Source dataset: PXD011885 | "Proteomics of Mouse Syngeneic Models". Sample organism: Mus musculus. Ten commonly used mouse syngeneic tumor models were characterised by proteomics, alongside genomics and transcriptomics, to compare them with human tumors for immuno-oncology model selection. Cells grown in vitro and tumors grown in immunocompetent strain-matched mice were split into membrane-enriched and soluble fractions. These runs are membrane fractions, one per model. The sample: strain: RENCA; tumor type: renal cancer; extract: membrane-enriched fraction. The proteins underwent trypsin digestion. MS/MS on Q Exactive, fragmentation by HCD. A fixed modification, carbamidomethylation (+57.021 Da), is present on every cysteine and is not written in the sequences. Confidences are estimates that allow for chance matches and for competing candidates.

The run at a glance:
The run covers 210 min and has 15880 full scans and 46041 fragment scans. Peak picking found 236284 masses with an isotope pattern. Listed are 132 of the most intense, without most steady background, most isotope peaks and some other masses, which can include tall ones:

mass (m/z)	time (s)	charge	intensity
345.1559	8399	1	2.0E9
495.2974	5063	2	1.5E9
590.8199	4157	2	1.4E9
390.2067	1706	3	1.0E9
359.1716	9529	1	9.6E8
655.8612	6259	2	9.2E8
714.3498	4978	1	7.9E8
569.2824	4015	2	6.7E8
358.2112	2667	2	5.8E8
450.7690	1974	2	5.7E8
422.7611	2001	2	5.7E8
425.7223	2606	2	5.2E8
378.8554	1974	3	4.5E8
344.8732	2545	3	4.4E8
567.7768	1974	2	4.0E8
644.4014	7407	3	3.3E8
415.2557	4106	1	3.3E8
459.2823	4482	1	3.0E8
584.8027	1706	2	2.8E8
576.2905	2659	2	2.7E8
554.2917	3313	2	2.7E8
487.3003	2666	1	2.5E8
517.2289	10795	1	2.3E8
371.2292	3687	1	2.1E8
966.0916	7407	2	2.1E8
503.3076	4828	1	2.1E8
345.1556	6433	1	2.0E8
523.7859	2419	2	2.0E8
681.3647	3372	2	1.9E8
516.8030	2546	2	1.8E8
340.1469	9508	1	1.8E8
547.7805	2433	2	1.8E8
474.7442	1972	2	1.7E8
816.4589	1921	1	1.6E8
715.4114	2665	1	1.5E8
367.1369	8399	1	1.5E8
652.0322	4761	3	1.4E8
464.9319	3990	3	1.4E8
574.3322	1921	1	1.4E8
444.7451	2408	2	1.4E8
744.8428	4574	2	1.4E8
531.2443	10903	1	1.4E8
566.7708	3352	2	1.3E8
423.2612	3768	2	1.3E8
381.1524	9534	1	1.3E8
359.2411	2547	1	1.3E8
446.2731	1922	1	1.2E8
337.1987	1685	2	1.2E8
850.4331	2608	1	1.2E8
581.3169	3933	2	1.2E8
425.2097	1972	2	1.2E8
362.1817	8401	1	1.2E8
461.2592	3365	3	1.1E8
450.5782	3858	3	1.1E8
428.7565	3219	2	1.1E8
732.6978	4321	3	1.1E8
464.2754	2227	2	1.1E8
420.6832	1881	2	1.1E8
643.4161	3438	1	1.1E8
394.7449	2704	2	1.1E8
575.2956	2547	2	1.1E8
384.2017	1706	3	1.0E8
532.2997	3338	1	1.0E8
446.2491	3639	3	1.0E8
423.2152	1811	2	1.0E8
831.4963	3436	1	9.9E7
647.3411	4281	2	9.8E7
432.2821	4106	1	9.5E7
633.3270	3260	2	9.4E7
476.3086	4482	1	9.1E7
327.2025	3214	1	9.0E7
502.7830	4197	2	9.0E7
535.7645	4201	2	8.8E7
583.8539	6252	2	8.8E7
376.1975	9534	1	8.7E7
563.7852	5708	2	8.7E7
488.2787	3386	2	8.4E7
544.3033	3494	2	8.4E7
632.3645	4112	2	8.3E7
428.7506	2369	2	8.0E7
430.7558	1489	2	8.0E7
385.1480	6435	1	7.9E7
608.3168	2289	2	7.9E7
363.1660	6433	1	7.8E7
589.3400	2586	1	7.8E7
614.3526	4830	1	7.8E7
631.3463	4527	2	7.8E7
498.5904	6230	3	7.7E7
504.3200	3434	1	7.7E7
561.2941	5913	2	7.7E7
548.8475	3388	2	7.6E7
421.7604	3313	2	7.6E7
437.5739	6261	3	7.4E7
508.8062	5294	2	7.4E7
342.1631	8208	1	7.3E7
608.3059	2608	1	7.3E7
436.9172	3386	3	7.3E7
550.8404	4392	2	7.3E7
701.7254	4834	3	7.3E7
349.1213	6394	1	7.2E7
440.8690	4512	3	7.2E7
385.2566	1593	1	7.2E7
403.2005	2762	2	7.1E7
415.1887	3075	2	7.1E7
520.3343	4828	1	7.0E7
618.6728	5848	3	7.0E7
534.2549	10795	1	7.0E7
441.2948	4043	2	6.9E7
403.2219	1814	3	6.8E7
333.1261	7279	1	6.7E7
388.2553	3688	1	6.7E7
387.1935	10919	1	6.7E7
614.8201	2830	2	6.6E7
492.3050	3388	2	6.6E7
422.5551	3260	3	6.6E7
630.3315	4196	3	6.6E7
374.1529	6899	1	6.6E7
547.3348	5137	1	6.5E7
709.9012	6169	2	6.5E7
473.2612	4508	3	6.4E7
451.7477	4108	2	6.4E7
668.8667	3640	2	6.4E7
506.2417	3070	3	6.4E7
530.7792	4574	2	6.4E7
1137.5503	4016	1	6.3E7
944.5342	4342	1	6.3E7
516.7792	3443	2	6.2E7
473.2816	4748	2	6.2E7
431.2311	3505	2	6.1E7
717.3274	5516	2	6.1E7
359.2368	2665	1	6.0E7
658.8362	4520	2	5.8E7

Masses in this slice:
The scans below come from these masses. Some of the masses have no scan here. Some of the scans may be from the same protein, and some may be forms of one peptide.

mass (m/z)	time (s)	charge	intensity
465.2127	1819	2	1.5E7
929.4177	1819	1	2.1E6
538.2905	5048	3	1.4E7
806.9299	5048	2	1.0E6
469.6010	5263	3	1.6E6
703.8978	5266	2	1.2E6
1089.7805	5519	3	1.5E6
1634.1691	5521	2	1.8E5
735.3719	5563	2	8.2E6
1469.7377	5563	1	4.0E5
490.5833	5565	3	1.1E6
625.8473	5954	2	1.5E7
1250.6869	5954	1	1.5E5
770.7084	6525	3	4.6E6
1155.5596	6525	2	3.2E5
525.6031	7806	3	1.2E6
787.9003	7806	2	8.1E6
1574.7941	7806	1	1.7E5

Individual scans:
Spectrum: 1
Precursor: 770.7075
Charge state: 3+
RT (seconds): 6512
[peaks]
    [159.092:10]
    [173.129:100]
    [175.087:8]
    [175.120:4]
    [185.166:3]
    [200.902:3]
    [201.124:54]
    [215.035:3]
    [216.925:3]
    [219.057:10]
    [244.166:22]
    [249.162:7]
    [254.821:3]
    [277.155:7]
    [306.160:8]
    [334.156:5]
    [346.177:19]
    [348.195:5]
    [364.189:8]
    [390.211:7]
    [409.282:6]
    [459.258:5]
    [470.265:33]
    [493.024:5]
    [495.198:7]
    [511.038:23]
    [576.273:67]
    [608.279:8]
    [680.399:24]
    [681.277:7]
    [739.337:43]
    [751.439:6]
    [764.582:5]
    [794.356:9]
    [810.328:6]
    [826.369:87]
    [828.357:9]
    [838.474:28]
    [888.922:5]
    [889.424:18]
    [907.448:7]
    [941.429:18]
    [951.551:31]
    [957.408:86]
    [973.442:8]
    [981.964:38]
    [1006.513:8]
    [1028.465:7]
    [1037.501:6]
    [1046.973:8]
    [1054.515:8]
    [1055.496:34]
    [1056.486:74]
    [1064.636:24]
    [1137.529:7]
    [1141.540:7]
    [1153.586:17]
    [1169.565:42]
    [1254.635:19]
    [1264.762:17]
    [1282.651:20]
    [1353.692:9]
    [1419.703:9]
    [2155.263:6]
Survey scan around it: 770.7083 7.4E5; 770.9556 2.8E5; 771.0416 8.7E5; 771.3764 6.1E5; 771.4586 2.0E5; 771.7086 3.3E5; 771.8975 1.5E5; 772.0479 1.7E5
Peak labels: [(173.129, "a2"), (826.369, "y7"), (957.408, "y8"), (1056.486, "y9"), (576.273, "y5"), (201.124, "b2"), (739.337, "y6"), (1169.565, "y10"), (981.964, "y16(2+)"), (1055.496, "y17(2+)"), (1282.651, "y11"), (1254.635, "b10"), (159.092, "imm(W)"), (1353.692, "b11"), (1419.703, "y12"), (306.160, "internal FW-CO"), (1046.973, "y17-NH3(2+)"), (973.442, "y16-NH3(2+)"), (1028.465, "b8"), (495.198, "internal ENNH"), (1141.540, "b9"), (390.211, "y3"), (888.922, "y15(2+)"), (334.156, "internal FW"), (348.195, "b3"), (175.120, "y1")]
Assignment: SLFWENNHLLVMSYGENTR
P(correct): 0.99

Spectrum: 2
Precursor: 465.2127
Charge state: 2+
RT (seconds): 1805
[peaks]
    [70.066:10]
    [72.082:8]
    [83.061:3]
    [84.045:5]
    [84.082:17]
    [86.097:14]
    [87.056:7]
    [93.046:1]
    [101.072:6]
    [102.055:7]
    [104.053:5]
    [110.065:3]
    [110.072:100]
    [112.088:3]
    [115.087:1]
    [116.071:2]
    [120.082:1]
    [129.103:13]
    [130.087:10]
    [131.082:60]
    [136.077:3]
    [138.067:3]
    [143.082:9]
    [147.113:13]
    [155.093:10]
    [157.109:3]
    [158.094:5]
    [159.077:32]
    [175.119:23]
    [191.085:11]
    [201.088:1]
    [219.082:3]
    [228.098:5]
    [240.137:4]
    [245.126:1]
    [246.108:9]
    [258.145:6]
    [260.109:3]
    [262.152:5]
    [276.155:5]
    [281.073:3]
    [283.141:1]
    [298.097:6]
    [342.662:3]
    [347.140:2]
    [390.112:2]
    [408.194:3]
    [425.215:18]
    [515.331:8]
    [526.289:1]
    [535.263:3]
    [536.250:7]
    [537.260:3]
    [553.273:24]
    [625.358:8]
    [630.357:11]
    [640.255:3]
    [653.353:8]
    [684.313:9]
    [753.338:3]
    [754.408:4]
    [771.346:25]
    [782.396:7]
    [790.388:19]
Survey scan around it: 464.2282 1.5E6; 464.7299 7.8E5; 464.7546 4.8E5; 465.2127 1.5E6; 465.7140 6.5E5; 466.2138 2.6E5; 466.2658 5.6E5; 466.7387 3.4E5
Peak labels: [(131.082, "a2"), (159.077, "b2"), (771.346, "y6"), (553.273, "y4"), (175.119, "y1"), (425.215, "y3"), (684.313, "y5"), (246.108, "b3"), (536.250, "y4-NH3"), (101.072, "imm(Q)"), (228.098, "b3-H2O"), (104.053, "imm(M)"), (262.152, "y2"), (84.045, "imm(Q-NH3)"), (158.094, "y1-NH3"), (136.077, "imm(Y)"), (753.338, "y6-H2O"), (342.662, "y5(2+)"), (112.088, "imm(R-NH3)"), (157.109, "y1-H2O"), (535.263, "y4-H2O"), (347.140, "internal SMQ"), (245.126, "y2-NH3")]
Assignment: SASMQYSR
P(correct): 0.99

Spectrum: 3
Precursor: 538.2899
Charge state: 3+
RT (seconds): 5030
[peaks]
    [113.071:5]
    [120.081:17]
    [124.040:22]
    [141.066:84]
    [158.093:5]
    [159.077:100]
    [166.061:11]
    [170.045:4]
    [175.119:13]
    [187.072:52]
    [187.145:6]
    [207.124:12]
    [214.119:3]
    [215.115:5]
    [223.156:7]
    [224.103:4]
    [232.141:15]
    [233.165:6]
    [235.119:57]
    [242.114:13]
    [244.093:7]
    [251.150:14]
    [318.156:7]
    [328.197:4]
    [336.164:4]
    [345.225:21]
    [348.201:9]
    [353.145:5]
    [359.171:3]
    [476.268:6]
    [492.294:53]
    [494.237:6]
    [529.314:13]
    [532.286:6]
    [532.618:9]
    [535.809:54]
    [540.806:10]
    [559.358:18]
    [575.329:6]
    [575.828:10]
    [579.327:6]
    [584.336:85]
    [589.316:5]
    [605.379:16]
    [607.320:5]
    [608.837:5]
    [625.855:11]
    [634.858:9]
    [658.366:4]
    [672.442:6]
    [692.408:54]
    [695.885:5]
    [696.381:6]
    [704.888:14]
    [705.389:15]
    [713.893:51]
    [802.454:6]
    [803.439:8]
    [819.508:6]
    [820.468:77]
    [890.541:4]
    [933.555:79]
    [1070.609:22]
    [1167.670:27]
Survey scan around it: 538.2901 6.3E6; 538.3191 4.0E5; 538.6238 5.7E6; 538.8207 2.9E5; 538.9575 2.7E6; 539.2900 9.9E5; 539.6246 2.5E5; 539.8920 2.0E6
Peak labels: [(159.077, "a2"), (584.336, "y10(2+)"), (933.555, "y8"), (820.468, "y7"), (235.119, "internal PH"), (535.809, "y9(2+)"), (692.408, "y6"), (492.294, "y4"), (187.072, "b2"), (713.893, "y13(2+)"), (1167.670, "y10"), (1070.609, "y9"), (345.225, "y3"), (120.081, "imm(F)"), (605.379, "y5"), (232.141, "y2"), (705.389, "y13-H2O(2+) iso1"), (251.150, "internal HL"), (704.888, "y13-H2O(2+)"), (175.119, "y1"), (207.124, "internal PH-CO"), (625.855, "y11-H2O(2+)"), (575.828, "y10-NH3(2+)"), (634.858, "y11(2+)"), (348.201, "internal PHL"), (532.618, "prec-H2O(3+) iso1"), (803.439, "y7-NH3"), (318.156, "internal TPH-H2O"), (223.156, "internal HL-CO"), (244.093, "b3"), (532.286, "prec-H2O(3+)"), (476.268, "y13(3+)"), (575.329, "y10-H2O(2+)"), (802.454, "y7-H2O"), (215.115, "y2-NH3"), (158.093, "y1-NH3"), (336.164, "internal TPH"), (328.197, "y3-NH3")]
Assignment: GEGTTPHLQSIFLGR
P(correct): 0.99

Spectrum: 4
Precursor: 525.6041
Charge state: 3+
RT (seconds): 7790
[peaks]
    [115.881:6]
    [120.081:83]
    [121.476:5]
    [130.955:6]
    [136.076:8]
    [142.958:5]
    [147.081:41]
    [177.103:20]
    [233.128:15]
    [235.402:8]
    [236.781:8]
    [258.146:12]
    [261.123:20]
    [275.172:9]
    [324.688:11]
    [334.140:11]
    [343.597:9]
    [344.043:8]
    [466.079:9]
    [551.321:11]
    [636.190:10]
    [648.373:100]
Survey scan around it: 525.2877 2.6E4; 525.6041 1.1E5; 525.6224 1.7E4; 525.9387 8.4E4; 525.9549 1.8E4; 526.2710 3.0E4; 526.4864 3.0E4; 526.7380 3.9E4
Peak labels: [(648.373, "y5"), (120.081, "imm(F)"), (177.103, "a2"), (261.123, "internal PY"), (233.128, "internal PY-CO"), (258.146, "y2-NH3"), (324.688, "y5(2+)"), (551.321, "y4"), (334.140, "internal FAD"), (275.172, "y2"), (136.076, "imm(Y)")]
Assignment: GFFADFEIPYLQK
P(correct): 0.90

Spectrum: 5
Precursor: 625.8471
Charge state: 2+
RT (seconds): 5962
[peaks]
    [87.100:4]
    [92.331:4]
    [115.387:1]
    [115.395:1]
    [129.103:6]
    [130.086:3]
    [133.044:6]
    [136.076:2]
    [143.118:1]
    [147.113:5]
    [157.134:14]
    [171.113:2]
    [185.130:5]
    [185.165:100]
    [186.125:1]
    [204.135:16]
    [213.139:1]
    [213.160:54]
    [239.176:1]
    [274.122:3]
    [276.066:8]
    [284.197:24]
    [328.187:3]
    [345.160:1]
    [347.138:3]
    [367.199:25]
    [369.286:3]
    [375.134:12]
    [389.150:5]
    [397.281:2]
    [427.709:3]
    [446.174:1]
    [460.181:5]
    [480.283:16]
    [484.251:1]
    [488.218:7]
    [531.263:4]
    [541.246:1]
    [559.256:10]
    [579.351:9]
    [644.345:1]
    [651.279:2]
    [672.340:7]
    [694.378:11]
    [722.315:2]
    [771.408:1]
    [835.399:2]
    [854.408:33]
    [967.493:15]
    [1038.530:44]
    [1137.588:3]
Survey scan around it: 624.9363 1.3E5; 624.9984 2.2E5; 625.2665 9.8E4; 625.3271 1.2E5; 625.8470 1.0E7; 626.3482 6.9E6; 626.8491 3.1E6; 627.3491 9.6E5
Peak labels: [(185.165, "a2"), (213.160, "b2"), (1038.530, "y9"), (854.408, "y7"), (367.199, "y3"), (284.197, "b3"), (480.283, "y4"), (204.135, "y2"), (967.493, "y8"), (157.134, "internal AL-CO"), (375.134, "internal CDV"), (694.378, "y6"), (579.351, "y5"), (276.066, "internal CD"), (488.218, "internal LCDV"), (672.340, "b6"), (129.103, "y1-H2O"), (133.044, "imm(C(cam))"), (185.130, "internal AL"), (389.150, "internal LCD"), (147.113, "y1"), (328.187, "internal DVL"), (274.122, "internal LC"), (427.709, "y7(2+)"), (369.286, "a4"), (130.086, "y1-NH3"), (171.113, "internal VA"), (136.076, "imm(Y)"), (397.281, "b4"), (484.251, "y8(2+)"), (186.125, "y2-H2O"), (771.408, "b7"), (644.345, "a6"), (345.160, "internal ALC"), (143.118, "internal VA-CO")]
Assignment: LVALCDVLYGK
P(correct): 0.99

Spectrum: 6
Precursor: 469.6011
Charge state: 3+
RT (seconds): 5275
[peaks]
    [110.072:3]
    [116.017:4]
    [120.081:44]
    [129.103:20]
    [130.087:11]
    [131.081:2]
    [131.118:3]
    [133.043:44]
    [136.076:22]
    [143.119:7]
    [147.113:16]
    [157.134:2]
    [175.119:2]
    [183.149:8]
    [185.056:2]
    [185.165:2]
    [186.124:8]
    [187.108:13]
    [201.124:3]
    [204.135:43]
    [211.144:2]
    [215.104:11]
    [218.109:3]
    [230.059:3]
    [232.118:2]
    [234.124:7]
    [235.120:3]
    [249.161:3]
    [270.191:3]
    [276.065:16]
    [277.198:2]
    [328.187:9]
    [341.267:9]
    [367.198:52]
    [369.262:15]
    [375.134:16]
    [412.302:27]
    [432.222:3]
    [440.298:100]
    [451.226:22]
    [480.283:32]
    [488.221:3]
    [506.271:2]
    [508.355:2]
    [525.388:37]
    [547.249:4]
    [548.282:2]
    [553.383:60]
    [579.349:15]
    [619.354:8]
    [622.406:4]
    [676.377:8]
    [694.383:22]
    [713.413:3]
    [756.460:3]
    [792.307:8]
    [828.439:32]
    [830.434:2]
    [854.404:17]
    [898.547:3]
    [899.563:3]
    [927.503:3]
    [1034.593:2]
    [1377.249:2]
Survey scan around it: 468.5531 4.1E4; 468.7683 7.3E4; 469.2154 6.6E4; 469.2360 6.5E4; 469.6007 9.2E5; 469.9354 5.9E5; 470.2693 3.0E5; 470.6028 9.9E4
Against scan 5, this peptide measures about 156.10 Da heavier. Shared peaks include scan 5's y1, y2, y3, y4, y5, y6 and y7. Moved by the same mass: scan 5's b2 to 369.262 (b3 here), b3 to 440.298 (b4 here), b4 to 553.383 (b5 here), b6 to 828.439 (b7 here), b7 to 927.503 (b8 here).
Peak labels: [(440.298, "b4"), (553.383, "b5"), (367.198, "y3"), (133.043, "imm(C(cam))"), (204.135, "y2"), (525.388, "a5"), (480.283, "y4"), (828.439, "b7"), (412.302, "a4"), (136.076, "imm(Y)"), (694.383, "y6"), (129.103, "y1-H2O"), (854.404, "y7"), (276.065, "internal CD"), (147.113, "y1"), (375.134, "internal CDV"), (369.262, "b3"), (579.349, "y5"), (187.108, "y2-NH3"), (215.104, "internal DV"), (130.087, "y1-NH3"), (341.267, "a3"), (328.187, "internal DVL"), (186.124, "y2-H2O"), (270.191, "b2"), (713.413, "b6"), (488.221, "internal LCDV"), (927.503, "b8"), (277.198, "b5(2+)")]
Assignment: RLVALCDVLYGK
P(correct): 0.99

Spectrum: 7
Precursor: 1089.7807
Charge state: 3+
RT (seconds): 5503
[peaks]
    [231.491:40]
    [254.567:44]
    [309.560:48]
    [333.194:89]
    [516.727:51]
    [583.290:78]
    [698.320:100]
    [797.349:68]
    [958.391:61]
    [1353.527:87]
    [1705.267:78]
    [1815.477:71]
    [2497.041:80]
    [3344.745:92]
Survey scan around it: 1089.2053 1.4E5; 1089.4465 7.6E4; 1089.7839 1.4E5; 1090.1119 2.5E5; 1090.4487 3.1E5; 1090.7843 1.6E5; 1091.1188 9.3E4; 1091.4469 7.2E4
Peak labels: [(698.320, "y5"), (333.194, "y2"), (1353.527, "b12"), (583.290, "y4"), (797.349, "b8-H2O")]
Assignment: QENASGLDYQSCPTSEDCENNAVDSYWK
P(correct): 0.60

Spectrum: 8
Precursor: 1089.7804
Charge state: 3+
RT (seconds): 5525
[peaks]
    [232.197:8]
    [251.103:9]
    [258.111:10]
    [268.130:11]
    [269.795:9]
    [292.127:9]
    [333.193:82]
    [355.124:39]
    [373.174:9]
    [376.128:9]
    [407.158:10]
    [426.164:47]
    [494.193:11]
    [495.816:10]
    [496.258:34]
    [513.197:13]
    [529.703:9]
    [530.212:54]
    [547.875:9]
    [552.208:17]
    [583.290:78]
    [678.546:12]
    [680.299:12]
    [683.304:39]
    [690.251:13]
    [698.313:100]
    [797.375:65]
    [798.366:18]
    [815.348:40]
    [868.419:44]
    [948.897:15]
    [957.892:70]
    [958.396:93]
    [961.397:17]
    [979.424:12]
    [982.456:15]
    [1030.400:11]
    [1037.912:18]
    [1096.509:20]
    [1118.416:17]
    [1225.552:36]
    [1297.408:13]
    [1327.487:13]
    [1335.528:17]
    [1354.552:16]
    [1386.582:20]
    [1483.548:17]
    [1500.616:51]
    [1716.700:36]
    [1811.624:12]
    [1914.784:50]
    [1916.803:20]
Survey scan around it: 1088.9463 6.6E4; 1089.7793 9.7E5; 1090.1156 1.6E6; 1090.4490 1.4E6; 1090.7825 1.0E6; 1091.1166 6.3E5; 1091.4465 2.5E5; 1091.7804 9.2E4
Peak labels: [(698.313, "y5"), (958.396, "y16(2+) iso1"), (333.193, "y2"), (583.290, "y4"), (957.892, "y16(2+)"), (797.375, "y6"), (530.212, "b5"), (1500.616, "y12"), (1914.784, "y16"), (426.164, "b4-NH3"), (868.419, "y7"), (815.348, "b8"), (355.124, "b3-NH3"), (683.304, "b7-NH3"), (1716.700, "y14"), (1225.552, "y10"), (496.258, "y3"), (1096.509, "y9"), (1037.912, "y17(2+)"), (1335.528, "b12-H2O"), (552.208, "internal DSYW"), (961.397, "b9-NH3"), (948.897, "y16-H2O(2+)"), (982.456, "y8"), (513.197, "b5-NH3"), (680.299, "y5-H2O"), (494.193, "internal DYQS"), (258.111, "b2"), (407.158, "internal DYQ"), (376.128, "internal QSC"), (292.127, "internal YQ"), (373.174, "internal SGLD"), (251.103, "internal SY")]
Assignment: QENASGLDYQSCPTSEDCENNAVDSYWK
P(correct): 0.99

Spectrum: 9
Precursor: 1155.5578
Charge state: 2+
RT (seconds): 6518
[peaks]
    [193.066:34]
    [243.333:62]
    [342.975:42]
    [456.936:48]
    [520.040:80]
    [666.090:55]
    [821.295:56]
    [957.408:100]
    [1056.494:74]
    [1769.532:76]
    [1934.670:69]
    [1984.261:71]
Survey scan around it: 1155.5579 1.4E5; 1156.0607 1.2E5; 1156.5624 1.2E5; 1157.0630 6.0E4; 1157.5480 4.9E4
Peak labels: [(957.408, "y8"), (1056.494, "y9")]
Assignment: SLFWENNHLLVMSYGENTR
P(correct): 0.60

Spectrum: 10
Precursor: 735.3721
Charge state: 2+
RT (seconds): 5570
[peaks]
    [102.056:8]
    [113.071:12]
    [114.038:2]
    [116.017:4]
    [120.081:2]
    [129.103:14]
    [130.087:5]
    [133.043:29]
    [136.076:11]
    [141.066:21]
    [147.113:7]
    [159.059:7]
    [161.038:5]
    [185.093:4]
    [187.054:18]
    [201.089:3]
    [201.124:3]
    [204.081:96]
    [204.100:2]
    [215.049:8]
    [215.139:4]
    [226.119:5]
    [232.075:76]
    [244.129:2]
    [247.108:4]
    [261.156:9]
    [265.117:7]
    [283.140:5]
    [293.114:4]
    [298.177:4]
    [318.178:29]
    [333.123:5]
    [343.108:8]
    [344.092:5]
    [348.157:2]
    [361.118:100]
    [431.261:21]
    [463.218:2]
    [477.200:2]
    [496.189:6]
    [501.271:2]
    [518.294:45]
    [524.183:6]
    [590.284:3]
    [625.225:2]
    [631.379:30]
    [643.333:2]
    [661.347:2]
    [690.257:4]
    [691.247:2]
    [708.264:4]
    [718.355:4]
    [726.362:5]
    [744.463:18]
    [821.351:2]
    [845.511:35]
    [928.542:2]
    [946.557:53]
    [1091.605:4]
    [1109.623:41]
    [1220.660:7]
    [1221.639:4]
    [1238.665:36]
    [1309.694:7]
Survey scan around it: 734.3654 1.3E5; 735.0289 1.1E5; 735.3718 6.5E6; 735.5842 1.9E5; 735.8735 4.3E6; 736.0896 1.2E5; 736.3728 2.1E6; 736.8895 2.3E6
Peak labels: [(361.118, "b3"), (204.081, "a2"), (232.075, "b2"), (946.557, "y9"), (518.294, "y5"), (1109.623, "y10"), (1238.665, "y11"), (845.511, "y8"), (631.379, "y6"), (318.178, "y3"), (133.043, "a1"), (431.261, "y4"), (744.463, "y7"), (129.103, "y1-H2O"), (136.076, "imm(Y)"), (261.156, "y2"), (102.056, "imm(E)"), (343.108, "b3-H2O"), (147.113, "y1"), (1220.660, "y11-H2O"), (1309.694, "y12"), (265.117, "internal YT"), (496.189, "a4"), (524.183, "b4"), (726.362, "prec-H2O(2+)"), (333.123, "a3"), (130.087, "y1-NH3"), (1091.605, "y10-H2O"), (247.108, "internal YT-H2O"), (293.114, "internal EY"), (215.139, "internal TL"), (1221.639, "y11-NH3"), (708.264, "b6-H2O"), (201.124, "internal LS"), (201.089, "internal AE"), (244.129, "y2-NH3"), (928.542, "y9-H2O"), (625.225, "b5"), (501.271, "y5-NH3"), (821.351, "b7-H2O")]
Assignment: CAEYTTLLSLGNK
P(correct): 0.99

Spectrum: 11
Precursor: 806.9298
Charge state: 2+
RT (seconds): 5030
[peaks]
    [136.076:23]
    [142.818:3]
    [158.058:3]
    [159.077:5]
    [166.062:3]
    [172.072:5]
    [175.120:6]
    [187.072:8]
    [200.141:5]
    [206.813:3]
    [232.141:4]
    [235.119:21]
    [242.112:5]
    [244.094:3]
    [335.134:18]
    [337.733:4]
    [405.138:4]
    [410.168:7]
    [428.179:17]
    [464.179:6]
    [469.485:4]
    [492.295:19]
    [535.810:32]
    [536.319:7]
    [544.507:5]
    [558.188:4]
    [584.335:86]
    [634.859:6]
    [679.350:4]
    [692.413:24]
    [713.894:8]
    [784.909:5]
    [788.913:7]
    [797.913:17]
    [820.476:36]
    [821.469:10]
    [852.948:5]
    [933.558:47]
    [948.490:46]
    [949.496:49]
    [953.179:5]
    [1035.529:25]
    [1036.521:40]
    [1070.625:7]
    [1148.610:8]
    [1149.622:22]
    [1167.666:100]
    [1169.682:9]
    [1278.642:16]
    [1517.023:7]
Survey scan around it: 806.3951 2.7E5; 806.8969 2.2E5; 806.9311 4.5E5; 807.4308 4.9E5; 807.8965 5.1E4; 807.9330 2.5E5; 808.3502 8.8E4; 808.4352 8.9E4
Same neutral mass as scan 3, at another charge and at about the same time. Shared peaks include that scan's y7, y8, y9, y9(2+), y10, y10(2+), y11(2+) and y13(2+).
Peak labels: [(1167.666, "y10"), (584.335, "y10(2+)"), (933.558, "y8"), (820.476, "y7"), (535.810, "y9(2+)"), (692.413, "y6"), (235.119, "internal PH"), (492.295, "y4"), (428.179, "b5-H2O"), (713.894, "y13(2+)"), (187.072, "b2"), (1070.625, "y9"), (634.859, "y11(2+)"), (175.120, "y1"), (159.077, "a2"), (232.141, "y2"), (244.094, "b3")]
Assignment: GEGTTPHLQSIFLGR
P(correct): 0.99

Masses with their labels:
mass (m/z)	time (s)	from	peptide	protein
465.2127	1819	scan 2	SASMQYSR	Bst1
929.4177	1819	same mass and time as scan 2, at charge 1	SASMQYSR	Bst1
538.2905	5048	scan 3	GEGTTPHLQSIFLGR	Bst1
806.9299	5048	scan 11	GEGTTPHLQSIFLGR	Bst1
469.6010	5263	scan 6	RLVALCDVLYGK	Bst1
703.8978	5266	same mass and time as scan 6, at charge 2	RLVALCDVLYGK	Bst1
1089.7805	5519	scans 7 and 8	QENASGLDYQSCPTSEDCENNAVDSYWK	Bst1
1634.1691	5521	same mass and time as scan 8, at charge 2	QENASGLDYQSCPTSEDCENNAVDSYWK	Bst1
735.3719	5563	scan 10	CAEYTTLLSLGNK	Bst1
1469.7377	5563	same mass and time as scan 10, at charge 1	CAEYTTLLSLGNK	Bst1
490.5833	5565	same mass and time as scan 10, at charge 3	CAEYTTLLSLGNK	Bst1
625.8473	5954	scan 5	LVALCDVLYGK	Bst1
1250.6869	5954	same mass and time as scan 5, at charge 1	LVALCDVLYGK	Bst1
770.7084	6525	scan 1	SLFWENNHLLVMSYGENTR	Bst1
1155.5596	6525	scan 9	SLFWENNHLLVMSYGENTR (uncertain)	Bst1, if the peptide is right
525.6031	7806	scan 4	GFFADFEIPYLQK	Bst1
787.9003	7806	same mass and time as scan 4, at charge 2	GFFADFEIPYLQK	Bst1
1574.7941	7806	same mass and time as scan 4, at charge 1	GFFADFEIPYLQK	Bst1

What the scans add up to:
- Scans 1, 2, 3, 4, 5, 6, 8, 10 and 11: 8 peptides of ADP-ribosyl cyclase/cyclic ADP-ribose hydrolase 2 (Bst1, Q64277). These scans cover residues 31-58, 99-129, 139-174 and 197-209 of its 311 residues. Scans 7 and 9 may belong here too.